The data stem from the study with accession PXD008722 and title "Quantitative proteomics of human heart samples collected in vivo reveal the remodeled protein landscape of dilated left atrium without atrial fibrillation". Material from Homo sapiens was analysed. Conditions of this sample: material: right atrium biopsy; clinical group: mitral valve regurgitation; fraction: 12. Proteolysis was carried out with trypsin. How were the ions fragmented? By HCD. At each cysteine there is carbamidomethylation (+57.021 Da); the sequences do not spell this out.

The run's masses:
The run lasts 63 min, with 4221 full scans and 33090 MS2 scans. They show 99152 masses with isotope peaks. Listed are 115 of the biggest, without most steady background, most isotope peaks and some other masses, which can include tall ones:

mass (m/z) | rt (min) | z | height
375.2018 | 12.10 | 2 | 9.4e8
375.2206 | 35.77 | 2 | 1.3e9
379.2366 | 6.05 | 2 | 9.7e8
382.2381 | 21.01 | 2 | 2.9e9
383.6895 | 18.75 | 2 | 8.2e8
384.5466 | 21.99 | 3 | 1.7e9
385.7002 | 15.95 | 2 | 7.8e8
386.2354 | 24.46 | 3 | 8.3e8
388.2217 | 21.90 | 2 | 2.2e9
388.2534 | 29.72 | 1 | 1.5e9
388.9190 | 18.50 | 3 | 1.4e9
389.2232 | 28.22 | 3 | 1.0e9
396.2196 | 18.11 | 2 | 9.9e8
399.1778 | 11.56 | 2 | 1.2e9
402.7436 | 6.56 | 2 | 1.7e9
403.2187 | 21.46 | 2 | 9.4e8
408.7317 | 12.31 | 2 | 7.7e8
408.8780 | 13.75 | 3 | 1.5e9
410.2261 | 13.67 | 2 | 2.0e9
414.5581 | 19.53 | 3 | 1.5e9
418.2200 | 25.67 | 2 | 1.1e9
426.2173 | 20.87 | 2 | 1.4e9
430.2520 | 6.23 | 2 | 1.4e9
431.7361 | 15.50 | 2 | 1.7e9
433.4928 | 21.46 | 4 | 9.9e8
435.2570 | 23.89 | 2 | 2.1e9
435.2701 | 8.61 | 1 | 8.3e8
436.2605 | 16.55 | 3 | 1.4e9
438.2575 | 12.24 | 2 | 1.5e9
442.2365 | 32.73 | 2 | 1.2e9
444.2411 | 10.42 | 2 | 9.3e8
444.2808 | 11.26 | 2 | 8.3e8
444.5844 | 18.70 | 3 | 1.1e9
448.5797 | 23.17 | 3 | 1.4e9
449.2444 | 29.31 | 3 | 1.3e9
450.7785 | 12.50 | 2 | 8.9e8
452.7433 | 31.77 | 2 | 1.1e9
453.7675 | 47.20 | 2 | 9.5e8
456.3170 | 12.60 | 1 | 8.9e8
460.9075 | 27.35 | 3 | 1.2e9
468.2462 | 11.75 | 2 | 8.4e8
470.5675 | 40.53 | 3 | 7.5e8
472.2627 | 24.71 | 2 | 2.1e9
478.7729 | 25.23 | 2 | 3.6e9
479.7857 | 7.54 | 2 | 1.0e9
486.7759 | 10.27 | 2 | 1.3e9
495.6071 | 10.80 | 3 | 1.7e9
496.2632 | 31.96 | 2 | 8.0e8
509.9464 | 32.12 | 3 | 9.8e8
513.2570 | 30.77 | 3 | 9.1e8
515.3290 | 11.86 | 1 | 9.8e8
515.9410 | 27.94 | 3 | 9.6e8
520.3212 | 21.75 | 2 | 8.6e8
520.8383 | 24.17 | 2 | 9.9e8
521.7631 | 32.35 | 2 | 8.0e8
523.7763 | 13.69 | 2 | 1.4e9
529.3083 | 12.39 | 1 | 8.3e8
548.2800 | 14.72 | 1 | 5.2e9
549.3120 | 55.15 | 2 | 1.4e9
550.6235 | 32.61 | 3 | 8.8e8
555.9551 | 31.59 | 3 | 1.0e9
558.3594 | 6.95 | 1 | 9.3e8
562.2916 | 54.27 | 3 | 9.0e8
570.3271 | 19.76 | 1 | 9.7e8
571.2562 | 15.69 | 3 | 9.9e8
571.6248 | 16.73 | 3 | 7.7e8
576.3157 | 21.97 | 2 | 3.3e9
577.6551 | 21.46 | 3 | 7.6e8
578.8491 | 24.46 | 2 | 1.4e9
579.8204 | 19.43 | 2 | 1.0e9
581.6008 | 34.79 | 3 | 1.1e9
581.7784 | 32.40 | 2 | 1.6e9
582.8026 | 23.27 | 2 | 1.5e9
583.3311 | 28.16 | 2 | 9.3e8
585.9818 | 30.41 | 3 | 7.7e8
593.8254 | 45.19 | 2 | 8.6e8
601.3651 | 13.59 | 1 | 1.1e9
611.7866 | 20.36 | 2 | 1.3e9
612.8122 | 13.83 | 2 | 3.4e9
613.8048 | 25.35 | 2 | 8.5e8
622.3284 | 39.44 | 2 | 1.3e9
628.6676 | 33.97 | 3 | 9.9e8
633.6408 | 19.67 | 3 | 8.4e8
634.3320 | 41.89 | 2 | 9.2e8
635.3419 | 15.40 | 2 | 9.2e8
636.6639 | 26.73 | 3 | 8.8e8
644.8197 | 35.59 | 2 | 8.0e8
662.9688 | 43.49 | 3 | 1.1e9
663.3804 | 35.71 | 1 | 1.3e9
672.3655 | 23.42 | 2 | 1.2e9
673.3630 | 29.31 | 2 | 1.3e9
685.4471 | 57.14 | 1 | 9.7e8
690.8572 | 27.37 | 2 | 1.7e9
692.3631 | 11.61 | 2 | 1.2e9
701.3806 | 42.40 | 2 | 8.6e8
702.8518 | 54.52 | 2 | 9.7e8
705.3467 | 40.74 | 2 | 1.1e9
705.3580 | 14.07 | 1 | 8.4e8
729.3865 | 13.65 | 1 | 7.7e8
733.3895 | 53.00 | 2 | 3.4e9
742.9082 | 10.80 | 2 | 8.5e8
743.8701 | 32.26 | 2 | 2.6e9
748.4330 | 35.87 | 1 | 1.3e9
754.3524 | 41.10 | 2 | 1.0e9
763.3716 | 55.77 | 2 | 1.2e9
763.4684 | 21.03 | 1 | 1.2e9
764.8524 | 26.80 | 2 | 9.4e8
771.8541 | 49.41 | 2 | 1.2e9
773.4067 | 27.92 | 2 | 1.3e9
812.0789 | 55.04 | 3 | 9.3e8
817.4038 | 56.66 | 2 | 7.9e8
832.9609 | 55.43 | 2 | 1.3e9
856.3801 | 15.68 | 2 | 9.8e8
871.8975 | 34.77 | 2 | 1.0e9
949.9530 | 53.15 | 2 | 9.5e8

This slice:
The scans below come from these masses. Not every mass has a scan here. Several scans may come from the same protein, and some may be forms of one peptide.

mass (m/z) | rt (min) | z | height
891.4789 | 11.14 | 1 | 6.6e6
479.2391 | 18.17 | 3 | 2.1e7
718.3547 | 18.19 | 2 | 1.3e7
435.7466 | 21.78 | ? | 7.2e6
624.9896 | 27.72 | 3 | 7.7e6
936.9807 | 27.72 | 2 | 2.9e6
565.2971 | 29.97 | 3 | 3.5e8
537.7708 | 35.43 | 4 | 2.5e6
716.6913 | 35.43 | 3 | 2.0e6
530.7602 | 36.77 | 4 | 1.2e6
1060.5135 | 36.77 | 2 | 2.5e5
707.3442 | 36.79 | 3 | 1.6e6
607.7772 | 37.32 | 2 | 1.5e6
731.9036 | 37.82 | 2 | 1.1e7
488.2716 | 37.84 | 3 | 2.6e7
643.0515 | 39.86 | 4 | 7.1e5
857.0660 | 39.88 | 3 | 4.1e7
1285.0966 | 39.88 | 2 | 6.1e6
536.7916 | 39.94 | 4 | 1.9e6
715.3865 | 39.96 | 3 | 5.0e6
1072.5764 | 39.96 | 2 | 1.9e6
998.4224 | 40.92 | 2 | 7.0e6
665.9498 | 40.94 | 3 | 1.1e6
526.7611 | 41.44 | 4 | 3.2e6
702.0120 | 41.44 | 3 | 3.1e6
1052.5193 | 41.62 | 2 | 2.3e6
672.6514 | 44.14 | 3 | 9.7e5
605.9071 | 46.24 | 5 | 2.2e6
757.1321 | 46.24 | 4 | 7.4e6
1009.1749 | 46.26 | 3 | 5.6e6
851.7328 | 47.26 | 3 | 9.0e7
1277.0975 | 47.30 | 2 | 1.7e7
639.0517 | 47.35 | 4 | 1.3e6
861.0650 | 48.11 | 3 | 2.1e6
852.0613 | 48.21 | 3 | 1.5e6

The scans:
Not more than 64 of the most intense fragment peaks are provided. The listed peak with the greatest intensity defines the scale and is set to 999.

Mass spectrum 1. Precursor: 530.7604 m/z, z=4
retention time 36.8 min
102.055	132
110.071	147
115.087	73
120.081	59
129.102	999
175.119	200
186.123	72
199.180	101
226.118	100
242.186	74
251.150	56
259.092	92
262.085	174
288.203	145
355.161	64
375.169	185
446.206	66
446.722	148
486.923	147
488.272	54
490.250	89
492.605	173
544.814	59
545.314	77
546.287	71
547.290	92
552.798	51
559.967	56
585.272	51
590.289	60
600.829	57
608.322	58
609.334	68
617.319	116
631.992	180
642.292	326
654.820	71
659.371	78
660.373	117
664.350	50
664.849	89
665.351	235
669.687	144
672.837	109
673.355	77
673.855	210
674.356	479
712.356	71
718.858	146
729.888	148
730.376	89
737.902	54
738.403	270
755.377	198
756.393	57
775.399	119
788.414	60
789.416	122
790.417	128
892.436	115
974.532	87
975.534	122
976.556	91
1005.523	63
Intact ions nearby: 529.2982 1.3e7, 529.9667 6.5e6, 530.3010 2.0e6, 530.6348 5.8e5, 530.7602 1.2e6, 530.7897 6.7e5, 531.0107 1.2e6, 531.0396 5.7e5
Possible peptides:
  M(+15.99)NLASEPQEVLHIGSAHN(+0.98)R (confidence 95%)
Ions assigned: Imm-E 102.055, Imm-H 110.071, y(1) 175.119, b(2) 262.085, EPQ internal 355.161, b(3) 375.169, b(4) 446.206, y(8)^2 446.722, y(13)^3 486.923, y(10)^2 552.798, y(5) 585.272, y(11)^2 617.319, y(6) 642.292, y(12)-NH3^2 672.837, y(7) 755.377, y(8) 892.436, y(9) 1005.523

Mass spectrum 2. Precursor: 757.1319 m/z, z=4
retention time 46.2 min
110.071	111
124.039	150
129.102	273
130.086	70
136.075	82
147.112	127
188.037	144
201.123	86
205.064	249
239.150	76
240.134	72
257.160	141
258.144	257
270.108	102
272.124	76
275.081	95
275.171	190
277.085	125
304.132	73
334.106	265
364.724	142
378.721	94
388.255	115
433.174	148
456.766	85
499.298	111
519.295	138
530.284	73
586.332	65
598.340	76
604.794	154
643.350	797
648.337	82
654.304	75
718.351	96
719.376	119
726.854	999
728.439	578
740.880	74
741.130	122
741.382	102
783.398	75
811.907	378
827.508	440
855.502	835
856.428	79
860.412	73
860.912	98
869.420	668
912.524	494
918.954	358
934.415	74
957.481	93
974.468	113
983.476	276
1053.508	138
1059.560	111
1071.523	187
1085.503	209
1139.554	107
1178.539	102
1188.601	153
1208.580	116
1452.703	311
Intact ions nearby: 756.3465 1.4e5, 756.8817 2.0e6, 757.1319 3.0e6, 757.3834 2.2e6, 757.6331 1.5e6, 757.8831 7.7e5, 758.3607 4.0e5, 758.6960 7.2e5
Possible peptides:
  VRSGVSGIVGM(+15.99)EVDGLPFHNTHAEMIQK picked at isotope +1 (confidence 99%)
Ions assigned: Imm-H 110.071, y(1)-H2O 129.102, y(1)-NH3 130.086, y(1) 147.112, GM(+15.99) internal 205.064, b(2)-NH3 239.150, y(2)-H2O 257.160, y(2)-NH3 258.144, VDG internal 272.124, y(2) 275.171, M(+15.99)E internal 277.085, VGM(+15.99) internal 304.132, GM(+15.99)E internal 334.106, b(8)^2 378.721, y(3) 388.255, VGM(+15.99)E internal 433.174, b(10)^2 456.766, b(5) 499.298, y(4) 519.295, b(11)^2 530.284, b(6) 586.332, y(10)^2 604.794, b(7) 643.350, y(5) 648.337, y(6) 719.376, y(12)^2 726.854, precursor-CH4SO^4 740.880, precursor-CH4SO^4+i 741.130, precursor-CH4SO^4+2i 741.382, y(13)^2 783.398, y(14)^2 811.907, a(9) 827.508, b(9) 855.502, y(7) 856.428, y(15)-H2O^2 860.412, y(15)-NH3^2 860.912, y(15)^2 869.420, b(10) 912.524, y(16)^2 918.954, y(8) 957.481, y(17)-H2O^2 974.468, y(17)^2 983.476, y(9)-H2O 1053.508, b(11) 1059.560, y(9) 1071.523, y(19)^2 1085.503, b(12) 1188.601, y(10) 1208.580, y(12) 1452.703

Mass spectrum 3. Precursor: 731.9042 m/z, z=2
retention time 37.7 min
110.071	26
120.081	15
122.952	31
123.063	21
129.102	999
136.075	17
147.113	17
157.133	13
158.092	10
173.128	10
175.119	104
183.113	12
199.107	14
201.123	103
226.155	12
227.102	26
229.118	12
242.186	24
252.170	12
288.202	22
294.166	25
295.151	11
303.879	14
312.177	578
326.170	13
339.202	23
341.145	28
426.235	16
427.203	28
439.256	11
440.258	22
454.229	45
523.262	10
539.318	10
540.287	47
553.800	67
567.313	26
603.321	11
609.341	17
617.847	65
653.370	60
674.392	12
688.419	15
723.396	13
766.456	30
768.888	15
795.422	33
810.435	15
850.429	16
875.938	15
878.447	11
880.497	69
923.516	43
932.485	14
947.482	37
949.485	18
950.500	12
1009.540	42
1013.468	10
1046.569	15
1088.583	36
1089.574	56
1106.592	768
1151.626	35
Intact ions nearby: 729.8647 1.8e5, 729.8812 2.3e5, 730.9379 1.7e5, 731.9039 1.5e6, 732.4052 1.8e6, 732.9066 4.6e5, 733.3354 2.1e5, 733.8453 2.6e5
Possible peptides:
  DLKPENLILDHR (confidence 99%)
Ions assigned: Imm-H 110.071, y(1)-NH3 158.092, y(1) 175.119, PE-CO internal 199.107, a(2) 201.123, KP internal 226.155, PE internal 227.102, b(2) 229.118, LK internal 242.186, y(2)-H2O 294.166, y(2)-NH3 295.151, y(2) 312.177, b(3)-H2O 339.202, PEN internal 341.145, y(3) 427.203, PENL internal 454.229, y(4)-NH3 523.262, y(4) 540.287, y(9)^2 553.800, b(10)-H2O^2 567.313, y(10)^2 617.847, y(5) 653.370, y(11)^2 674.392, precursor-NH3^2 723.396, y(6) 766.456, b(7) 810.435, y(7) 880.497, b(8) 923.516, y(8) 1009.540, y(9)-H2O 1088.583, y(9)-NH3 1089.574, y(9) 1106.592, b(10) 1151.626

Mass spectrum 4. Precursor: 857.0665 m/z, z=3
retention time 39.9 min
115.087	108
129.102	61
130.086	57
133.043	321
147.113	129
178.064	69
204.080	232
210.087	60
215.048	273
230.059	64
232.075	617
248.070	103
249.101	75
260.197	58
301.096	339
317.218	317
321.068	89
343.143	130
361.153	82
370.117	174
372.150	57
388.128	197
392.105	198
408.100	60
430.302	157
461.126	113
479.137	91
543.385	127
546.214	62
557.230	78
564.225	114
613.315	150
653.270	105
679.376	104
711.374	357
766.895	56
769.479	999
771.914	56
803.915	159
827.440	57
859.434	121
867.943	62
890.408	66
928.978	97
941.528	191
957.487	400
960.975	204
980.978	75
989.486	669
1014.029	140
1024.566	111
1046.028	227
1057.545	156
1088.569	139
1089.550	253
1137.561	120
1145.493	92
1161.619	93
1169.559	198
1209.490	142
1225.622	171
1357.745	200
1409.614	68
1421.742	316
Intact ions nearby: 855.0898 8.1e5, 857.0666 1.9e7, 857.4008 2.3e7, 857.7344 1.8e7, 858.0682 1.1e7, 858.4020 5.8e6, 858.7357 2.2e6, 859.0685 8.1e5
Possible peptides:
  ACCSLGGEQGQPVHM(+15.99)GDPELLGIK (confidence 99%)
Ions assigned: y(1)-H2O 129.102, y(1)-NH3 130.086, Imm-C(cam) 133.043, y(1) 147.113, a(2) 204.080, CS-H2O internal 230.059, b(2) 232.075, CS internal 248.070, y(2) 260.197, y(3) 317.218, CC internal 321.068, CSL-H2O internal 343.143, CSL internal 361.153, GGEQ internal 372.150, b(3) 392.105, CCS internal 408.100, y(4) 430.302, b(4)-H2O 461.126, b(4) 479.137, y(5) 543.385, y(11)^2 613.315, PVHM(+15.99)GD internal 653.270, y(13)-CH4SO^2 679.376, y(13)^2 711.374, y(14)-NH3^2 766.895, y(7) 769.479, y(15)-CH4SO^2 771.914, y(15)^2 803.915, y(16)-NH3^2 859.434, y(16)^2 867.943, y(18)-CH4SO^2 928.978, y(9) 941.528, y(19)-CH4SO^2 957.487, y(18)^2 960.975, y(19)-NH3^2 980.978, y(19)^2 989.486, y(20)-CH4SO^2 1014.029, y(10)-CH4SO 1024.566, y(20)^2 1046.028, y(21)-CH4SO^2 1057.545, y(10) 1088.569, y(21)^2 1089.550, y(22)-CH4SO^2 1137.561, y(11)-CH4SO 1161.619, y(22)^2 1169.559, y(11) 1225.622, y(13)-CH4SO 1357.745, y(13) 1421.742

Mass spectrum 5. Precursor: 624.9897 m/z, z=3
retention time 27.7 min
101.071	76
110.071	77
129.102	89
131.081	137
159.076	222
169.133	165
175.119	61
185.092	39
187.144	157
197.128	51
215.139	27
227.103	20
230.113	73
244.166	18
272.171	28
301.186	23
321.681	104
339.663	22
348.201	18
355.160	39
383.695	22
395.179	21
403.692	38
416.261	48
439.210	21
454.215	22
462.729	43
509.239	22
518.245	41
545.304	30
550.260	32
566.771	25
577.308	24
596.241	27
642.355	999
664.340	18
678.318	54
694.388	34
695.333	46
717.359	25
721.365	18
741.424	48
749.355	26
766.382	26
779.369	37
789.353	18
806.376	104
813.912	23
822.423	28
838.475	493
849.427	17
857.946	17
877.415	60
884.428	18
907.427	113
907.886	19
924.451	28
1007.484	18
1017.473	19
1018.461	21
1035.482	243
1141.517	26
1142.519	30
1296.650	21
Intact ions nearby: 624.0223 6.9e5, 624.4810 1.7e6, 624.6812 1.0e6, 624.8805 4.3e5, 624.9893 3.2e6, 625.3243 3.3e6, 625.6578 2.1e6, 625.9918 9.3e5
Possible peptides:
  SAAPLHSDQQPVPEQLR (confidence 99%)
Ions assigned: Imm-Q 101.071, Imm-H 110.071, a(2) 131.081, b(2) 159.076, PV-CO internal 169.133, y(1) 175.119, PV internal 197.128, PE internal 227.103, b(3) 230.113, y(5)^2 321.681, PLH internal 348.201, PEQ internal 355.160, y(3) 416.261, b(9)^2 454.215, b(10)-H2O^2 509.239, b(10)^2 518.245, y(4) 545.304, PLHSD internal 550.260, b(11)^2 566.771, b(6) 577.308, y(5) 642.355, b(7) 664.340, PLHSDQ internal 678.318, y(12)^2 717.359, y(6) 741.424, b(8) 779.369, y(14)-NH3^2 813.912, y(14)^2 822.423, y(7) 838.475, y(15)-NH3^2 849.427, y(15)^2 857.946, b(9) 907.427, a(10) 1007.484, b(10)-H2O 1017.473, b(10)-NH3 1018.461, b(10) 1035.482, y(11) 1296.650

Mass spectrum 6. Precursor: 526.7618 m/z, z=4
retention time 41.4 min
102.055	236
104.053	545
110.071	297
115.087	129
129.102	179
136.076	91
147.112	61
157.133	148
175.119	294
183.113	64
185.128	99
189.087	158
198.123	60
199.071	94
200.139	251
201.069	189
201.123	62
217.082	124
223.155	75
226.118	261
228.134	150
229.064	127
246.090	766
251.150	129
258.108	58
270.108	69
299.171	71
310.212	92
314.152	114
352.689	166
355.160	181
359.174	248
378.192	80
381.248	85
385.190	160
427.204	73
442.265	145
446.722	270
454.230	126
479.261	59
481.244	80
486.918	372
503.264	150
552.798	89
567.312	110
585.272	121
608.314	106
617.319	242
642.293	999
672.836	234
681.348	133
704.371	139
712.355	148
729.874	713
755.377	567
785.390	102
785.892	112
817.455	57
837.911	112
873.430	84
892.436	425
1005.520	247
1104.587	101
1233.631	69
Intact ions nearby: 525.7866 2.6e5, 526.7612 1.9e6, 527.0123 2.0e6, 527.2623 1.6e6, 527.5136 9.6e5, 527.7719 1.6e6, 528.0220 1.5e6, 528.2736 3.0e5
Against scan 1, the neutral mass is about 15.99 Da lighter. Recurring here: scan 1's y(6), y(7), y(8), y(8)^2, y(9), y(10)^2, y(11)^2 and y(13)^3. Moved by the same mass: that scan's b(2) to 246.090, b(3) to 359.174.
Possible peptides:
  MNLASEPQEVLHIGSAHN(+0.98)R (confidence 98%)
Ions assigned: Imm-E 102.055, Imm-M 104.053, Imm-H 110.071, LA-CO internal 157.133, y(1) 175.119, LA internal 185.128, SE-CO internal 189.087, PQ-CO internal 198.123, SE-H2O internal 199.071, NL-CO internal 200.139, SE internal 217.082, LH-CO internal 223.155, PQ internal 226.118, NL internal 228.134, b(2)-NH3 229.064, b(2) 246.090, LH internal 251.150, QE internal 258.108, NLA internal 299.171, EPQ internal 355.160, b(3) 359.174, y(7)^2 378.192, y(3) 427.204, y(8)^2 446.722, PQEV internal 454.230, EVLH internal 479.261, y(13)^3 486.918, y(9)^2 503.264, y(10)^2 552.798, PQEVL internal 567.312, y(5) 585.272, y(11)-H2O^2 608.314, y(11)^2 617.319, y(6) 642.293, y(12)-NH3^2 672.836, y(12)^2 681.348, PQEVLH internal 704.371, y(13)^2 729.874, y(7) 755.377, y(14)-H2O^2 785.390, y(14)-H2O^2+i 785.892, y(15)^2 837.911, y(16)^2 873.430, y(8) 892.436, y(9) 1005.520, y(10) 1104.587, y(11) 1233.631

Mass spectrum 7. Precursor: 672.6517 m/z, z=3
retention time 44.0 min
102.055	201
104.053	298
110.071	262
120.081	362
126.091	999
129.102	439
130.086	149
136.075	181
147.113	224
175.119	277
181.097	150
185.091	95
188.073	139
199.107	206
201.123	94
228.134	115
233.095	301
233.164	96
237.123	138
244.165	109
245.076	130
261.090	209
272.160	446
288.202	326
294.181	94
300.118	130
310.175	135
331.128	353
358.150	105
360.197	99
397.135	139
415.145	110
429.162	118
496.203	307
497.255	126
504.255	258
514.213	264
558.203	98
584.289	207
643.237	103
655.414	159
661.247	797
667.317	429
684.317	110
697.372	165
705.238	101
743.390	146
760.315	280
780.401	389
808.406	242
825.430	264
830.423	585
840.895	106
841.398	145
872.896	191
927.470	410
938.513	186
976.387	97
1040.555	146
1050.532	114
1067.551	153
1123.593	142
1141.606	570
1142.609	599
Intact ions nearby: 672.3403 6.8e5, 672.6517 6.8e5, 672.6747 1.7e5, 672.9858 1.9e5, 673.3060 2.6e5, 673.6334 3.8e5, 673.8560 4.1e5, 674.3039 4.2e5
Possible peptides: none found

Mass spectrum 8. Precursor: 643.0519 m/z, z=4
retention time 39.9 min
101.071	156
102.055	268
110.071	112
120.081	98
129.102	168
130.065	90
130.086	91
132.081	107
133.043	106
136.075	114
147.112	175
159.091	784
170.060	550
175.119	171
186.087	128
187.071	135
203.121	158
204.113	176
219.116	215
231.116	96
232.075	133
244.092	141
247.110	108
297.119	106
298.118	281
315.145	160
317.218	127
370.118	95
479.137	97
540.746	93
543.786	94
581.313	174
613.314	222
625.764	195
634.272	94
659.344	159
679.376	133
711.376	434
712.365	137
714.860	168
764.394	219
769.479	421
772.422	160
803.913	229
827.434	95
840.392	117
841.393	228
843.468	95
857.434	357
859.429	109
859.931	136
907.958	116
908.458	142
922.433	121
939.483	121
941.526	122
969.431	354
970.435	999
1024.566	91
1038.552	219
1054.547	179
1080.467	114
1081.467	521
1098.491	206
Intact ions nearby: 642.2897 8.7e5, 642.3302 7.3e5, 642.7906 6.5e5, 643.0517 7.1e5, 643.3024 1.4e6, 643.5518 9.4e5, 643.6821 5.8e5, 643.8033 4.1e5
The same neutral mass as scan 4, in a different charge state and at about the same time. The peaks in common include that scan's b(4), y(1), y(3), y(7), y(9), y(11)^2, y(13)^2 and y(15)^2.
Possible peptides:
  ACCSLGGEQGQPVHM(+15.99)GDPELLGIK (confidence 90%)
Ions assigned: Imm-Q 101.071, Imm-E 102.055, Imm-H 110.071, y(1)-H2O 129.102, y(1)-NH3 130.086, Imm-C(cam) 133.043, y(1) 147.112, b(2) 232.075, y(3) 317.218, b(4) 479.137, y(11)-CH4SO^2 581.313, y(11)^2 613.314, y(13)-CH4SO^2 679.376, y(13)^2 711.376, y(7) 769.479, y(15)^2 803.913, y(16)-NH3^2 859.429, y(16)-NH3^2+i 859.931, y(9) 941.526, y(10)-CH4SO 1024.566

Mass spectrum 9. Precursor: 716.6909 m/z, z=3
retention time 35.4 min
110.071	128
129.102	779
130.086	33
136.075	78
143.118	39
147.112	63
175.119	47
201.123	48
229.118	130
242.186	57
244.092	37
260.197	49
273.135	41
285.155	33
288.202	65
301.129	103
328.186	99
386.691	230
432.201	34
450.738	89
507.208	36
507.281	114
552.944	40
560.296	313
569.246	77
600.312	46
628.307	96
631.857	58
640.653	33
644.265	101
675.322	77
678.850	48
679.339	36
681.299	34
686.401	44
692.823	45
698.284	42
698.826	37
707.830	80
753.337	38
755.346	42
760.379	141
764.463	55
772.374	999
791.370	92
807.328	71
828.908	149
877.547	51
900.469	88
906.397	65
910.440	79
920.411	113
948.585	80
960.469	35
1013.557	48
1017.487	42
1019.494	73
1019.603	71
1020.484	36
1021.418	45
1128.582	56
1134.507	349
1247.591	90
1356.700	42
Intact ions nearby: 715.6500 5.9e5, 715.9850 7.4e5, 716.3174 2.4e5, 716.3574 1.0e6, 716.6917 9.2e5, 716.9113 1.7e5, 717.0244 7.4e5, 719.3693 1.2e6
Possible peptides:
  IDVYHYEVDIKPDKCPR picked at isotope +1 (confidence 99%)
Ions assigned: Imm-H 110.071, Imm-Y 136.075, y(1) 175.119, a(2) 201.123, b(2) 229.118, IK internal 242.186, YH-CO internal 273.135, YH internal 301.129, b(3) 328.186, y(6)^2 386.691, y(3) 432.201, y(7)^2 450.738, YEVD internal 507.208, y(8)^2 507.281, y(4) 560.296, a(5) 600.312, b(5) 628.307, y(5) 675.322, y(11)^2 678.850, b(11)-H2O^2 679.339, y(6)-NH3 755.346, y(12)^2 760.379, y(6) 772.374, b(6) 791.370, y(13)^2 828.908, y(7) 900.469, y(14)^2 910.440, b(7) 920.411, y(8) 1013.557, y(16)^2 1017.487, y(9) 1128.582, b(9) 1134.507, b(10) 1247.591, y(11) 1356.700

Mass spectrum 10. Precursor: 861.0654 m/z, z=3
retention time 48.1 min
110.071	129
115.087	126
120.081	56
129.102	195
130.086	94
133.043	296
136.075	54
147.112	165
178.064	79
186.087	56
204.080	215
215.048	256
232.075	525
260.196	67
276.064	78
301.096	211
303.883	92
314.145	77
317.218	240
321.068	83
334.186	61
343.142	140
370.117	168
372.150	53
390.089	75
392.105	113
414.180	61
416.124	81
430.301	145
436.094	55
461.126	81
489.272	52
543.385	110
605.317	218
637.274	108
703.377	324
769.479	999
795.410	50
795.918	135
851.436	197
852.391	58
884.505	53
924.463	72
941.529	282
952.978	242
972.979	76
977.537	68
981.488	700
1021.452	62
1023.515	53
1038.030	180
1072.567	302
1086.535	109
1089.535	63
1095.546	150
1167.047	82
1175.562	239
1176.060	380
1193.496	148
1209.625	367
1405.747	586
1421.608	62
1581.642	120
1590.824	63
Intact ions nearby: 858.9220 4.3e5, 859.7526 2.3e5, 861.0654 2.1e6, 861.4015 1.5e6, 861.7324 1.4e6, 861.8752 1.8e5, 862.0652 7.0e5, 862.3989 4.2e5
Relative to scan 8, this peptide measures about 12.00 Da heavier. Shared peaks include that scan's b(2), y(1), y(3), y(7) and y(9).
Possible peptides:
  ACCS(+27.99)LGGEQGQPVHMGDPELLGIK (confidence 90%)
Ions assigned: Imm-H 110.071, y(1)-H2O 129.102, y(1)-NH3 130.086, Imm-C(cam) 133.043, y(1) 147.112, QG internal 186.087, a(2) 204.080, b(2) 232.075, y(2) 260.196, CS(+27.99) internal 276.064, QGQ internal 314.145, y(3) 317.218, CC internal 321.068, PVH internal 334.186, GGEQ internal 372.150, b(3) 392.105, y(4) 430.301, CCS(+27.99) internal 436.094, y(5) 543.385, y(11)^2 605.317, PVHMGD internal 637.274, y(13)^2 703.377, y(7) 769.479, y(15)^2 795.918, y(16)-NH3^2 851.436, y(8) 884.505, y(17)^2 924.463, y(9) 941.529, y(18)^2 952.978, y(19)-NH3^2 972.979, y(19)^2 981.488, y(20)^2 1038.030, y(10) 1072.567, y(21)-H2O^2 1086.535, y(21)^2 1095.546, y(22)-NH3^2 1167.047, y(22)^2 1175.562, y(22)^2+i 1176.060, y(11) 1209.625, y(13) 1405.747, y(15) 1590.824

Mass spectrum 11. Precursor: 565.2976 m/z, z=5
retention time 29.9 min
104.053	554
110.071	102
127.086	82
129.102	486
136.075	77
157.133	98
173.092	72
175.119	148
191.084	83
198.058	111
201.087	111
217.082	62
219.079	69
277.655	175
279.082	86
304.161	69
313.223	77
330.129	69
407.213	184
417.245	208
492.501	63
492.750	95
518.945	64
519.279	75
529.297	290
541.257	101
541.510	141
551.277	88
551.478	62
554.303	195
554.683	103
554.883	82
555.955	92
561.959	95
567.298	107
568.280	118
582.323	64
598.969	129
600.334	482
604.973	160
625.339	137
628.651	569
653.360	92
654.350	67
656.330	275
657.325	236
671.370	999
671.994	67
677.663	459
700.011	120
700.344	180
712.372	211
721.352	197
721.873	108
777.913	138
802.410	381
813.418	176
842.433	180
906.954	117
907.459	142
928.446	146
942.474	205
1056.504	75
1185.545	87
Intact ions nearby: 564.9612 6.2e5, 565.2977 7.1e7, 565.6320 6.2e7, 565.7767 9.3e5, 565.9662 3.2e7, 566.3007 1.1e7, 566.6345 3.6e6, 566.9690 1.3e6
Possible peptides:
  EASVPLGTVVVPGDSDLELCRAHIER picked at isotope +3 (confidence 70%)
Ions assigned: Imm-H 110.071, a(2) 173.092, y(1) 175.119, b(2) 201.087, y(4)^2 277.655, y(2) 304.161, y(3) 417.245, y(4) 554.303, y(5) 625.339, b(7) 654.350

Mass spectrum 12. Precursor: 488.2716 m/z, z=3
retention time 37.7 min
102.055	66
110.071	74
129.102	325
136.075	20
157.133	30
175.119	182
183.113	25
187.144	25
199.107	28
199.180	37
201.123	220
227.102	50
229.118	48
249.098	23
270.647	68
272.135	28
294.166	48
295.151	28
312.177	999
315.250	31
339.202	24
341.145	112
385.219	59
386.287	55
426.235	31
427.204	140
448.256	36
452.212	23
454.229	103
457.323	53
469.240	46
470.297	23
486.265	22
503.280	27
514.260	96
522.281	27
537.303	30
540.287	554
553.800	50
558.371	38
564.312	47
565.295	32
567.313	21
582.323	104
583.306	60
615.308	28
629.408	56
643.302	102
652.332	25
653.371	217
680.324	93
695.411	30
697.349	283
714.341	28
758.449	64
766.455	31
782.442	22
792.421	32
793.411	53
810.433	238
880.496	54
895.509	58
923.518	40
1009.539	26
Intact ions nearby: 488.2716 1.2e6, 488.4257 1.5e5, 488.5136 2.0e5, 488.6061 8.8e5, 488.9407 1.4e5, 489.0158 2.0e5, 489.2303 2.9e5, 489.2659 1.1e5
Same neutral mass as scan 3, at another charge and at about the same time. The peaks in common include scan 3's y(2), y(3), y(4), y(5), y(6), y(7), y(8) and y(9)^2.
Possible peptides:
  DLKPENLILDHR (confidence 99%)
Ions assigned: Imm-E 102.055, Imm-H 110.071, y(1) 175.119, PE-CO internal 199.107, a(2) 201.123, PE internal 227.102, b(2) 229.118, y(4)^2 270.647, y(2)-H2O 294.166, y(2)-NH3 295.151, y(2) 312.177, b(3)-H2O 339.202, PEN internal 341.145, y(3) 427.204, PENL internal 454.229, KPEN internal 469.240, y(4)-H2O 522.281, y(4) 540.287, y(9)^2 553.800, b(5)-H2O 565.295, b(10)-H2O^2 567.313, b(5) 583.306, y(5) 653.371, b(6)-NH3 680.324, b(6) 697.349, y(6) 766.455, a(7) 782.442, b(7)-H2O 792.421, b(7)-NH3 793.411, b(7) 810.433, y(7) 880.496, b(8) 923.518, y(8) 1009.539

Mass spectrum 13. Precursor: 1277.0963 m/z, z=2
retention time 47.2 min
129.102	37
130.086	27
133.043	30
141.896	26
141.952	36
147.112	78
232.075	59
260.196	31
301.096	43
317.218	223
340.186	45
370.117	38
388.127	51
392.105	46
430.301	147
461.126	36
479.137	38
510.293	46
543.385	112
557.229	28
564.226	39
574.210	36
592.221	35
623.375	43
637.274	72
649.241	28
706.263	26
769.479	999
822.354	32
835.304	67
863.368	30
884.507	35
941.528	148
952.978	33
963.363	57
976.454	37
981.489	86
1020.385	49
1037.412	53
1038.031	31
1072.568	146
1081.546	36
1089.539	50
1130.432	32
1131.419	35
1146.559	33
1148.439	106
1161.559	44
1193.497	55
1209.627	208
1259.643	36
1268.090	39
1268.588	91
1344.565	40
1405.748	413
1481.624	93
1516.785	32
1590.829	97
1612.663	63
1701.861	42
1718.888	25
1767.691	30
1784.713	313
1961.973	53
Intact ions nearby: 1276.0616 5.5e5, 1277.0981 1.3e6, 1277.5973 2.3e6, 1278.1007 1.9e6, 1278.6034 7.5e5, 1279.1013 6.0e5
Relative to scan 4, this peptide measures about 16.00 Da lighter. Recurring here: that scan's b(4), y(1), y(2), y(3), y(4), y(5), y(7) and y(9). Moved by the same mass, divided by the ion's charge: scan 4's y(10) to 1072.568, y(11) to 1209.627, y(13) to 1405.748, y(18)^2 to 952.978, y(19)^2 to 981.489.
Possible peptides:
  ACCSLGGEQGQPVHMGDPELLGIK (confidence 99%)
Ions assigned: y(1)-H2O 129.102, y(1)-NH3 130.086, Imm-C(cam) 133.043, y(1) 147.112, b(2) 232.075, y(2) 260.196, y(3) 317.218, PEL internal 340.186, b(3) 392.105, y(4) 430.301, b(4)-H2O 461.126, b(4) 479.137, PELLG internal 510.293, y(5) 543.385, a(5) 564.226, b(5)-H2O 574.210, b(5) 592.221, PELLGI internal 623.375, PVHMGD internal 637.274, b(6) 649.241, b(7) 706.263, y(7) 769.479, b(8) 835.304, y(8) 884.507, y(9) 941.528, y(18)^2 952.978, b(9) 963.363, y(19)^2 981.489, b(10) 1020.385, y(20)^2 1038.031, y(10) 1072.568, y(21)^2 1081.546, b(11)-H2O 1130.432, b(11)-NH3 1131.419, b(11) 1148.439, y(22)^2 1161.559, y(11) 1209.627, precursor-H2O^2 1268.090, precursor-NH3^2 1268.588, b(13) 1344.565, y(13) 1405.748, b(14) 1481.624, y(14)-NH3 1516.785, y(15) 1590.829, b(15) 1612.663, y(16)-NH3 1701.861, y(16) 1718.888, b(17)-NH3 1767.691, b(17) 1784.713, y(19) 1961.973

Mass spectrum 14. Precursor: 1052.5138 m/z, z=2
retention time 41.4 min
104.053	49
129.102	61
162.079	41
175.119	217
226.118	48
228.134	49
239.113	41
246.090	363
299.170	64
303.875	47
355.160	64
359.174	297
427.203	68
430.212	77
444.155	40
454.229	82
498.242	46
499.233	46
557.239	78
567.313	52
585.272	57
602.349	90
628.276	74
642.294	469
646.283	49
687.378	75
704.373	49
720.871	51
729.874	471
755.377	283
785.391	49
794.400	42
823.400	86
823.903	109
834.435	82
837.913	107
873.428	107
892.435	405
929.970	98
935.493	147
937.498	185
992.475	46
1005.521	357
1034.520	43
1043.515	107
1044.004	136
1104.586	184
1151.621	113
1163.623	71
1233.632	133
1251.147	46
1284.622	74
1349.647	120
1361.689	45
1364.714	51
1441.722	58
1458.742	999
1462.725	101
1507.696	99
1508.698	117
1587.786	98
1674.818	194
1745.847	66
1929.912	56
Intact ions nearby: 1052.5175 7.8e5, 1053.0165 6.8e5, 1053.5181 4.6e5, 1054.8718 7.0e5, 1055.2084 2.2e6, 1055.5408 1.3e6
Same neutral mass as scan 6, in a different charge state and at about the same time. The peaks in common include that scan's y(7), y(8), y(9), y(10), y(11), y(13)^2, y(15)^2 and y(16)^2.
Possible peptides:
  MNLASEPQEVLHIGSAHN(+0.98)R (confidence 98%)
Ions assigned: Imm-M 104.053, y(1) 175.119, PQ internal 226.118, NL internal 228.134, b(2) 246.090, NLA internal 299.170, EPQ internal 355.160, b(3) 359.174, y(3) 427.203, b(4) 430.212, PQEV internal 454.229, y(4) 498.242, b(5)-H2O 499.233, PQEVL internal 567.313, y(5) 585.272, b(6)-H2O 628.276, y(6) 642.294, b(6) 646.283, PQEVLH internal 704.373, y(13)-H2O^2 720.871, y(13)^2 729.874, y(7) 755.377, y(14)-H2O^2 785.391, y(14)^2 794.400, y(15)^2 837.913, y(16)^2 873.428, y(8) 892.435, y(17)^2 929.970, y(9) 1005.521, precursor-H2O^2 1043.515, precursor-NH3^2 1044.004, y(10) 1104.586, y(11) 1233.632, b(12) 1349.647, y(12) 1361.689, y(13)-NH3 1441.722, y(13) 1458.742, b(13) 1462.725, y(14) 1587.786, y(15) 1674.818, y(16) 1745.847, b(18) 1929.912

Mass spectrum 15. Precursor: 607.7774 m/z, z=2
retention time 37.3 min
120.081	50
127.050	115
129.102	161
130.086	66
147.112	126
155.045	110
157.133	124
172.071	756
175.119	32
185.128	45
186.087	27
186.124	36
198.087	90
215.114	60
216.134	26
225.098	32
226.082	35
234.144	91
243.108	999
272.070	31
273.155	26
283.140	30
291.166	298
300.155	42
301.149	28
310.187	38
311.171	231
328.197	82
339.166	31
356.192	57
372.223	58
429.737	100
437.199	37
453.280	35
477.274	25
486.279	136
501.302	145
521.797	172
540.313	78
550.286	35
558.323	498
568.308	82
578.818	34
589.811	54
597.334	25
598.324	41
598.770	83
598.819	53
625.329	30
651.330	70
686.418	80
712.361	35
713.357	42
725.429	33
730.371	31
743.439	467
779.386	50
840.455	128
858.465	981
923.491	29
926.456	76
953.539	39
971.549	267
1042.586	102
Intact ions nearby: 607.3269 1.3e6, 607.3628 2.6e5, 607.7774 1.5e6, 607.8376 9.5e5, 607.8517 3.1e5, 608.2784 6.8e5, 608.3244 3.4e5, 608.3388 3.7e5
Possible peptides:
  QCFQTIMMR (confidence 90%)
Ions assigned: Imm-F 120.081, y(1) 175.119, b(2)-NH3 272.070, y(3) 437.199, y(4) 550.286, precursor-H2O^2 598.770, y(5) 651.330, y(6) 779.386, y(7) 926.456

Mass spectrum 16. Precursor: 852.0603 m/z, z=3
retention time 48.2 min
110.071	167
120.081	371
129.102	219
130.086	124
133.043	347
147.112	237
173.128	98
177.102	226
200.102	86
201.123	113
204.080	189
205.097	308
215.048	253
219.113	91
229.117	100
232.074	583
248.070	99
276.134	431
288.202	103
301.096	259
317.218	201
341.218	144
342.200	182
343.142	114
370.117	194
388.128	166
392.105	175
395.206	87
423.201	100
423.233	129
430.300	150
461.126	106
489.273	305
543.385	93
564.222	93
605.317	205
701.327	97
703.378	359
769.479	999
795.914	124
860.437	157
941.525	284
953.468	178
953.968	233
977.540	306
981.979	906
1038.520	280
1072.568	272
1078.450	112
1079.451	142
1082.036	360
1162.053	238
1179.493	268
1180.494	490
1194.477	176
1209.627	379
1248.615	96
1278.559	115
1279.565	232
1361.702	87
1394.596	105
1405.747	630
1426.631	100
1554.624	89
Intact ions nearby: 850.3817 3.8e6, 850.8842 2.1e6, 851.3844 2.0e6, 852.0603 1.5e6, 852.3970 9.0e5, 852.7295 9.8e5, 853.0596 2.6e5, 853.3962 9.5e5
Against scan 13, this peptide measures about 0.98 Da heavier. The peaks in common include scan 13's y(3), y(4), y(5), y(7), y(9), y(10), y(11) and y(13). Shifted by that mass, divided by the ion's charge: that scan's y(18)^2 to 953.468, y(19)^2 to 981.979, y(20)^2 to 1038.520, y(21)^2 to 1082.036, y(22)^2 to 1162.053.
Possible peptides:
  ACCSLGGEQ(+0.98)GQPVHMGDPELLGIK (confidence 95%)
Ions assigned: Imm-H 110.071, y(1)-H2O 129.102, y(1)-NH3 130.086, Imm-C(cam) 133.043, y(1) 147.112, SL-CO internal 173.128, SL internal 201.123, a(2) 204.080, b(2) 232.074, CS internal 248.070, y(3) 317.218, b(3) 392.105, y(4) 430.300, b(4)-H2O 461.126, y(5) 543.385, y(11)^2 605.317, y(13)^2 703.378, y(7) 769.479, y(15)^2 795.914, y(16)^2 860.437, y(9) 941.525, y(18)^2 953.468, y(18)^2+i 953.968, y(19)^2 981.979, y(20)^2 1038.520, y(10) 1072.568, y(21)^2 1082.036, y(22)^2 1162.053, y(11) 1209.627, y(13) 1405.747

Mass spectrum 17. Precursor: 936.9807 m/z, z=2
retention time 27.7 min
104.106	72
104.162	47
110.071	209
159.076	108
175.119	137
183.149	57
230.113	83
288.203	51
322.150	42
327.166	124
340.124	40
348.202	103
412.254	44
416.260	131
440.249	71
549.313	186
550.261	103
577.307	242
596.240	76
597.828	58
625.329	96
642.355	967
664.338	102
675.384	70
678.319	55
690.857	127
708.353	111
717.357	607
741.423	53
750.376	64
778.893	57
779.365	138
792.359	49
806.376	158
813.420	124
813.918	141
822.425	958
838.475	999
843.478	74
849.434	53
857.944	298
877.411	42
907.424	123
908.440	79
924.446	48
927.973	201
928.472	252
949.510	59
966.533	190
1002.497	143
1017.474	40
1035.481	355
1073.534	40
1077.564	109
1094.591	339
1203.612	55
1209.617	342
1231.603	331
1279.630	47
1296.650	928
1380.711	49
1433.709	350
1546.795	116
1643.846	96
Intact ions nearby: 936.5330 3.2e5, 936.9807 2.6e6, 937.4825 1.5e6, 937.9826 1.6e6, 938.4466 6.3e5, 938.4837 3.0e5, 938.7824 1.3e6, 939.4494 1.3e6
Same neutral mass as scan 5, in a different charge state and at about the same time. Shared peaks include that scan's y(3), y(5), y(6), y(7), y(11), y(12)^2, y(14)^2 and y(15)^2.
Possible peptides:
  SAAPLHSDQQPVPEQLR (confidence 99%)
Ions assigned: Imm-H 110.071, b(2) 159.076, y(1) 175.119, b(3) 230.113, y(2) 288.203, b(4) 327.166, HSD internal 340.124, PLH internal 348.202, a(5) 412.254, y(3) 416.260, b(5) 440.249, a(6) 549.313, PLHSD internal 550.261, b(6) 577.307, y(5)-NH3 625.329, y(5) 642.355, b(7) 664.338, PLHSDQ internal 678.319, y(12)-H2O^2 708.353, y(12)^2 717.357, y(6) 741.423, b(8) 779.365, y(14)-H2O^2 813.420, y(14)-NH3^2 813.918, y(14)^2 822.425, y(7) 838.475, y(15)-NH3^2 849.434, y(15)^2 857.944, b(9) 907.424, precursor-H2O^2 927.973, precursor-NH3^2 928.472, y(8)-NH3 949.510, y(8) 966.533, b(10)-H2O 1017.474, b(10) 1035.481, y(9)-NH3 1077.564, y(9) 1094.591, a(12) 1203.612, y(10) 1209.617, b(12) 1231.603, y(11)-NH3 1279.630, y(11) 1296.650, y(12) 1433.709, y(13) 1546.795, y(14) 1643.846

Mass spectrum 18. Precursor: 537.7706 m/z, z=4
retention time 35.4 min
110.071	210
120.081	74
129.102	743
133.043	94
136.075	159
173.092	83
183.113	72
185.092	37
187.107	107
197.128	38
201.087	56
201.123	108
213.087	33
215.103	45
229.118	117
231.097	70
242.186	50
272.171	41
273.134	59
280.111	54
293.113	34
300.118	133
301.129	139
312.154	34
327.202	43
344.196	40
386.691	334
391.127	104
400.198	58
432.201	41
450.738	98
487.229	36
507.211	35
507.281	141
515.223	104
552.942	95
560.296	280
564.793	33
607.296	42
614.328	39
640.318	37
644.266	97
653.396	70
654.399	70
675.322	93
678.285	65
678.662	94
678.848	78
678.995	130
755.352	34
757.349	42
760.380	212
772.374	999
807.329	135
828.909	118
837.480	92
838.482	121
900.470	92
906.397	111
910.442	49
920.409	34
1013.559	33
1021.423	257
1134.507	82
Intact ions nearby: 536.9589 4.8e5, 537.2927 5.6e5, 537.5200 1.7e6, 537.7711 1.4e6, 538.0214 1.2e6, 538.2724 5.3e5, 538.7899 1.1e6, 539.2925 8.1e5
Possible peptides:
  IDVYHYEVDIKPDKCPR picked at isotope +1 (confidence 99%)
Ions assigned: Imm-H 110.071, Imm-C(cam) 133.043, Imm-Y 136.075, PD-CO internal 185.092, DV-CO internal 187.107, a(2) 201.123, PD internal 213.087, DV internal 215.103, b(2) 229.118, IK internal 242.186, y(2) 272.171, YH-CO internal 273.134, YE internal 293.113, YH internal 301.129, y(6)^2 386.691, VYH internal 400.198, y(3) 432.201, y(7)^2 450.738, y(8)^2 507.281, DVYH internal 515.223, y(13)^3 552.942, y(4) 560.296, y(9)^2 564.793, y(14)^3 607.296, y(10)^2 614.328, y(15)^3 640.318, y(5) 675.322, y(16)^3 678.662, y(11)^2 678.848, y(16)^3+i 678.995, y(6)-NH3 755.352, y(12)^2 760.380, y(6) 772.374, y(13)^2 828.909, y(7) 900.470, y(14)^2 910.442, b(7) 920.409, y(8) 1013.559, b(9) 1134.507

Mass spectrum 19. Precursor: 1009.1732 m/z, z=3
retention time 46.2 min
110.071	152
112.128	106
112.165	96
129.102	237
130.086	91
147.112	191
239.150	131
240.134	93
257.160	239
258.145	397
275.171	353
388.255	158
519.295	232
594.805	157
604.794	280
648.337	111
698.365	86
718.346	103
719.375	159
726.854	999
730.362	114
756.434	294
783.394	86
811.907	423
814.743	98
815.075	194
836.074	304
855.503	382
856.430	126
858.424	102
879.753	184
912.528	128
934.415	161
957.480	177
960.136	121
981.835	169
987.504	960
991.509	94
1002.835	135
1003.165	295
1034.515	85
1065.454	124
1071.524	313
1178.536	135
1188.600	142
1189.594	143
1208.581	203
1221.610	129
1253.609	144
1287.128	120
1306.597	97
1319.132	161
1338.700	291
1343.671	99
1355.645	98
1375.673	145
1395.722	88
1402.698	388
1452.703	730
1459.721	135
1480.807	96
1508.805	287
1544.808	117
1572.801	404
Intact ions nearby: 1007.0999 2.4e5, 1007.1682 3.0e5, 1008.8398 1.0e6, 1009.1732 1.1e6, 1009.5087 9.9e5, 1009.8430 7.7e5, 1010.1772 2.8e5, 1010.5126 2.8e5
Possible peptides:
  VRSGVSGIVGM(+15.99)EVDGLPFHNTHAEMIQK picked at isotope +1 (confidence 99%)
Ions assigned: Imm-H 110.071, y(1)-H2O 129.102, y(1)-NH3 130.086, y(1) 147.112, b(2)-NH3 239.150, y(2)-H2O 257.160, y(2)-NH3 258.145, y(2) 275.171, y(3) 388.255, y(4) 519.295, b(12)^2 594.805, y(10)^2 604.794, y(5) 648.337, y(12)-NH3^2 718.346, y(6) 719.375, y(12)^2 726.854, b(15)^2 730.362, b(8) 756.434, y(13)^2 783.394, y(14)^2 811.907, b(9) 855.503, y(7) 856.430, b(10) 912.528, y(8) 957.480, precursor-CH4SO^3 987.504, precursor-H2O^3 1002.835, precursor-NH3^3 1003.165, b(20)^2 1034.515, y(9) 1071.524, b(12) 1188.600, b(12)+i 1189.594, y(10) 1208.581, b(24)^2 1253.609, b(25)^2 1319.132, b(14)-CH4SO 1338.700, y(11) 1355.645, b(26)^2 1375.673, b(15)-CH4SO 1395.722, b(14) 1402.698, y(12) 1452.703, b(15) 1459.721, b(16)-CH4SO 1508.805, a(16) 1544.808, b(16) 1572.801

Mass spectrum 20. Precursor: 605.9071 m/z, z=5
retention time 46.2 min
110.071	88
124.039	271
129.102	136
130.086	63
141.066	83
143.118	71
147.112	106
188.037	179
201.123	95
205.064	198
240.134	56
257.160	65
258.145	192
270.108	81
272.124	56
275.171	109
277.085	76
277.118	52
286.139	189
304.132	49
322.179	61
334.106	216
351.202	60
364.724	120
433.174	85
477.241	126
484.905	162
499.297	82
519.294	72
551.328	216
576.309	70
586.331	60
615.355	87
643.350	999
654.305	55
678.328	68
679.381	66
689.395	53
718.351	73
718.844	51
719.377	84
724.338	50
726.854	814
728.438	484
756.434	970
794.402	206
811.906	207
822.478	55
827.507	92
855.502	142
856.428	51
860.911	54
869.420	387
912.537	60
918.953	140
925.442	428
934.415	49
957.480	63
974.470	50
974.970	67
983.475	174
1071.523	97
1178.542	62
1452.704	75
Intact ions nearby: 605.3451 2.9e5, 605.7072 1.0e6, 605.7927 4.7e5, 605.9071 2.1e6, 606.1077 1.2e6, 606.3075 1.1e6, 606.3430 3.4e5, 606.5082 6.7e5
Possible peptides:
  VRSGVSGIVGM(+15.99)EVDGLPFHNTHAEMIQK picked at isotope +1 (confidence 99%)
Ions assigned: Imm-H 110.071, y(1)-H2O 129.102, y(1)-NH3 130.086, y(1) 147.112, GM(+15.99) internal 205.064, y(2)-H2O 257.160, y(2)-NH3 258.145, VDG internal 272.124, y(2) 275.171, M(+15.99)E internal 277.085, DGL internal 286.139, VGM(+15.99) internal 304.132, b(7)^2 322.179, GM(+15.99)E internal 334.106, VGM(+15.99)E internal 433.174, y(12)^3 484.905, b(5) 499.297, y(4) 519.294, b(6) 586.331, a(7) 615.355, b(7) 643.350, y(11)^2 678.328, y(6) 719.377, y(12)^2 726.854, a(8) 728.438, b(8) 756.434, y(14)^2 811.906, a(9) 827.507, b(9) 855.502, y(7) 856.428, y(15)-NH3^2 860.911, y(15)^2 869.420, y(16)^2 918.953, y(8) 957.480, y(17)-H2O^2 974.470, y(17)-NH3^2 974.970, y(17)^2 983.475, y(9) 1071.523, y(12) 1452.704

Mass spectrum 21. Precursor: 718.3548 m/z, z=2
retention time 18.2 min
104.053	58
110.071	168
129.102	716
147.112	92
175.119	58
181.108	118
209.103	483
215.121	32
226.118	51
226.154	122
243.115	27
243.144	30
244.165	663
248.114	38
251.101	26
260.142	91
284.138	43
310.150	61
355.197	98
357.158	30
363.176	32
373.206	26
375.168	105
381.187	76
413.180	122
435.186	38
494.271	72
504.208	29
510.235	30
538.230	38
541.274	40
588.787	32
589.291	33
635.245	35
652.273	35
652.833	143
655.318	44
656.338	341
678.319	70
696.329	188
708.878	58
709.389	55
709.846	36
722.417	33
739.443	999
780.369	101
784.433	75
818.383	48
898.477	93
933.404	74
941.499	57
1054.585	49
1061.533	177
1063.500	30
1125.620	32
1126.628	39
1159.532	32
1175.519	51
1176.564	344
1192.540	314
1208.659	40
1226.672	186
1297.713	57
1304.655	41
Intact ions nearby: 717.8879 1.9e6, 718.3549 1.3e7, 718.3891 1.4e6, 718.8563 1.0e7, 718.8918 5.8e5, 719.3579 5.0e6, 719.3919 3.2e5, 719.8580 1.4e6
Possible peptides:
  MKN(+0.98)YNKPWEPK (confidence 99%)
Ions assigned: Imm-M 104.053, y(1)-H2O 129.102, y(1) 147.112, y(2)-H2O 226.154, b(2)-NH3 243.115, NK internal 243.144, y(2) 244.165, b(2) 260.142, PW internal 284.138, y(3)-H2O 355.197, b(3)-H2O 357.158, y(3) 373.206, b(3) 375.168, PWE internal 413.180, a(4) 510.235, b(4) 538.230, y(4)-H2O 541.274, y(9)^2 588.787, y(9)^2+i 589.291, b(5)-NH3 635.245, b(5) 652.273, y(10)^2 652.833, y(5) 656.338, precursor-NH3^2 709.846, b(6) 780.369, y(6) 784.433, y(7) 898.477, y(8) 1061.533, b(8) 1063.500, y(9)-NH3 1159.532, b(9)-NH3 1175.519, y(9) 1176.564, b(9) 1192.540, y(10) 1304.655

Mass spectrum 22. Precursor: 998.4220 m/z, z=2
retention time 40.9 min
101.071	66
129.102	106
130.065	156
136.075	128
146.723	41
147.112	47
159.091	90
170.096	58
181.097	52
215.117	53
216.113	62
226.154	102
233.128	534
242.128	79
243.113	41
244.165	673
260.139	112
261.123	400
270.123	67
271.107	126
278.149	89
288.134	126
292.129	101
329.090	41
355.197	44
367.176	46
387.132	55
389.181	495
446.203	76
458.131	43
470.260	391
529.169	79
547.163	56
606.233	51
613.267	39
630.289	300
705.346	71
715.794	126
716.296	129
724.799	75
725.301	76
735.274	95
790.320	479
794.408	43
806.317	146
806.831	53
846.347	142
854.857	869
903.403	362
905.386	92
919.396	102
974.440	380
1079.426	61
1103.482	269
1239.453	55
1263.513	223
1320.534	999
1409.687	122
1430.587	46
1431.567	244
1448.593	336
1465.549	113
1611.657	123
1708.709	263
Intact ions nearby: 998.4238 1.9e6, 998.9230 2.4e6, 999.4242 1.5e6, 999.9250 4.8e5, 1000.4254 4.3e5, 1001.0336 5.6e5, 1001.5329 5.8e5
Possible peptides:
  WTPYQGCEALCCPEPK (confidence 99%)
Ions assigned: Imm-Q 101.071, y(1)-H2O 129.102, Imm-Y 136.075, y(1) 147.112, Imm-W 159.091, y(2)-H2O 226.154, PY-CO internal 233.128, y(2) 244.165, a(2) 260.139, PY internal 261.123, b(2)-H2O 270.123, b(2) 288.134, YQ internal 292.129, y(3)-H2O 355.197, b(3)-H2O 367.176, CPE internal 387.132, PYQ internal 389.181, PYQG internal 446.203, y(4) 470.260, CCPE internal 547.163, PYQGC internal 606.233, y(5)-NH3 613.267, y(5) 630.289, y(12)-H2O^2 715.794, b(6)-NH3 716.296, y(12)^2 724.799, y(12)^2+i 725.301, PYQGCE internal 735.274, y(6) 790.320, y(14)-NH3^2 846.347, y(14)^2 854.857, y(7) 903.403, y(15)^2 905.386, y(8) 974.440, y(9) 1103.482, y(10) 1263.513, y(11) 1320.534, y(12)-H2O 1430.587, y(12)-NH3 1431.567, y(12) 1448.593, y(13) 1611.657, y(14) 1708.709

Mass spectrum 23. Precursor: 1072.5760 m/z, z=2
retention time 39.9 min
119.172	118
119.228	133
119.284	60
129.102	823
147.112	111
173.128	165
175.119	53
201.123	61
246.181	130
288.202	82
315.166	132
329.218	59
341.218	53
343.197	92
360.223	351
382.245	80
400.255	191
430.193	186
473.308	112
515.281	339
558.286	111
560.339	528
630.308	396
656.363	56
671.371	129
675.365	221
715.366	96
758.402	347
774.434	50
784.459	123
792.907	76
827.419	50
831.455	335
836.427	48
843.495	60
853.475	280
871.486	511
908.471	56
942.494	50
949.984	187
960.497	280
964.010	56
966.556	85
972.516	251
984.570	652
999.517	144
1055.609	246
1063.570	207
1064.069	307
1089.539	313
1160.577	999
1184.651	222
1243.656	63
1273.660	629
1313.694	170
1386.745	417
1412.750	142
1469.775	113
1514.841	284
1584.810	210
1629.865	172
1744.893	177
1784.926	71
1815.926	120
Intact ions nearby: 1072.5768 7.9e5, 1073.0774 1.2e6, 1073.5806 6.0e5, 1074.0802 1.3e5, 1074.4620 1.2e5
Possible peptides:
  SIKADDKLIAEEGVDSLNVK (confidence 99%)
Ions assigned: y(1)-H2O 129.102, y(1) 147.112, a(2) 173.128, b(2) 201.123, y(2) 246.181, KAD internal 315.166, b(3) 329.218, y(3)-NH3 343.197, y(3) 360.223, b(4)-H2O 382.245, b(4) 400.255, KADD internal 430.193, y(4) 473.308, b(5) 515.281, y(5) 560.339, b(6) 630.308, y(6) 675.365, b(7) 758.402, y(7) 774.434, b(15)^2 792.907, b(16)-H2O^2 827.419, y(8) 831.455, b(16)^2 836.427, a(8) 843.495, b(8)-H2O 853.475, b(8) 871.486, y(17)^2 908.471, y(9)-H2O 942.494, b(18)^2 949.984, y(9) 960.497, y(18)-NH3^2 964.010, b(9)-H2O 966.556, y(18)^2 972.516, b(9) 984.570, b(19)^2 999.517, b(10) 1055.609, precursor-H2O^2 1063.570, precursor-NH3^2 1064.069, y(10) 1089.539, y(11) 1160.577, b(11) 1184.651, y(12) 1273.660, b(12) 1313.694, y(13) 1386.745, b(14) 1469.775, y(14) 1514.841, b(15) 1584.810, y(15) 1629.865, y(16) 1744.893, b(17) 1784.926, y(17) 1815.926

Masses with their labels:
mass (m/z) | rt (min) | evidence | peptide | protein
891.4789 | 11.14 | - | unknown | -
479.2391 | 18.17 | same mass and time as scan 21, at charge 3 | MKN(+0.98)YNKPWEPK | MT-ATP8
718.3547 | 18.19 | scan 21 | MKN(+0.98)YNKPWEPK | MT-ATP8
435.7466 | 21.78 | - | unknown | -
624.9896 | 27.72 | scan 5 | SAAPLHSDQQPVPEQLR | DGKZ
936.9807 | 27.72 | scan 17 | SAAPLHSDQQPVPEQLR | DGKZ
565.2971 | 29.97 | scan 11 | EASVPLGTVVVPGDSDLELCRAHIER picked at isotope +3 (uncertain) | DGKZ, if the peptide is right
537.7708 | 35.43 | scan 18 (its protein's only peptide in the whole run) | IDVYHYEVDIKPDKCPR picked at isotope +1 | AGO1 (rests on one peptide)
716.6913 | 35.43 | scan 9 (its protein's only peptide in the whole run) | IDVYHYEVDIKPDKCPR picked at isotope +1 | AGO1 (rests on one peptide)
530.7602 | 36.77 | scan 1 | M(+15.99)NLASEPQEVLHIGSAHN(+0.98)R | PDLIM1
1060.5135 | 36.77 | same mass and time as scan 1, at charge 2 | M(+15.99)NLASEPQEVLHIGSAHN(+0.98)R | PDLIM1
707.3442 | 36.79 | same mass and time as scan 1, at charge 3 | M(+15.99)NLASEPQEVLHIGSAHN(+0.98)R | PDLIM1
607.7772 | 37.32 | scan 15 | QCFQTIMMR | PRKG1
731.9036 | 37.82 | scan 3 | DLKPENLILDHR | PRKG1
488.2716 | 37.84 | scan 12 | DLKPENLILDHR | PRKG1
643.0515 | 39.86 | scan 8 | ACCSLGGEQGQPVHM(+15.99)GDPELLGIK | DGLUCY
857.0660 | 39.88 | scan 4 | ACCSLGGEQGQPVHM(+15.99)GDPELLGIK | DGLUCY
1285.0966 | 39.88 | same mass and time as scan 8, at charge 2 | ACCSLGGEQGQPVHM(+15.99)GDPELLGIK | DGLUCY
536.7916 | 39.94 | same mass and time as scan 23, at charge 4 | SIKADDKLIAEEGVDSLNVK | LETM1
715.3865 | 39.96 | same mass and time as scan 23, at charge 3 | SIKADDKLIAEEGVDSLNVK | LETM1
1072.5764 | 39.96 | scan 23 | SIKADDKLIAEEGVDSLNVK | LETM1
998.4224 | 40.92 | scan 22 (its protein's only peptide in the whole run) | WTPYQGCEALCCPEPK | C4BPA (rests on one peptide)
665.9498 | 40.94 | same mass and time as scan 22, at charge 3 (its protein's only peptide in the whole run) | WTPYQGCEALCCPEPK | C4BPA (rests on one peptide)
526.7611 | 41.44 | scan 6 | MNLASEPQEVLHIGSAHN(+0.98)R | PDLIM1
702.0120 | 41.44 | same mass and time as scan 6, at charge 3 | MNLASEPQEVLHIGSAHN(+0.98)R | PDLIM1
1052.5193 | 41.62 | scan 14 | MNLASEPQEVLHIGSAHN(+0.98)R | PDLIM1
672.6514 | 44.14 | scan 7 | unknown | -
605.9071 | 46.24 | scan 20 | VRSGVSGIVGM(+15.99)EVDGLPFHNTHAEMIQK picked at isotope +1 | DGLUCY
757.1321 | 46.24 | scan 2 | VRSGVSGIVGM(+15.99)EVDGLPFHNTHAEMIQK picked at isotope +1 | DGLUCY
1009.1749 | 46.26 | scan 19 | VRSGVSGIVGM(+15.99)EVDGLPFHNTHAEMIQK picked at isotope +1 | DGLUCY
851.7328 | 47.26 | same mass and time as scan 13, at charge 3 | ACCSLGGEQGQPVHMGDPELLGIK | DGLUCY
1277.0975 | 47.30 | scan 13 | ACCSLGGEQGQPVHMGDPELLGIK | DGLUCY
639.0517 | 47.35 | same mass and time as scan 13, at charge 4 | ACCSLGGEQGQPVHMGDPELLGIK | DGLUCY
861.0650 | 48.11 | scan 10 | ACCS(+27.99)LGGEQGQPVHMGDPELLGIK | DGLUCY
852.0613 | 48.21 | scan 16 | ACCSLGGEQ(+0.98)GQPVHMGDPELLGIK | DGLUCY

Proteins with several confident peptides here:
- Scans 2, 4, 8, 10, 13, 16, 19 and 20: 2 peptides of D-glutamate cyclase, mitochondrial (DGLUCY, Q7Z3D6). These scans cover residues 180-203 and 580-607 of its 616 residues.
- Scans 3, 12 and 15: 2 peptides of cGMP-dependent protein kinase 1 (PRKG1, Q13976). These scans cover residues 195-203 and 484-495 of its 671 residues.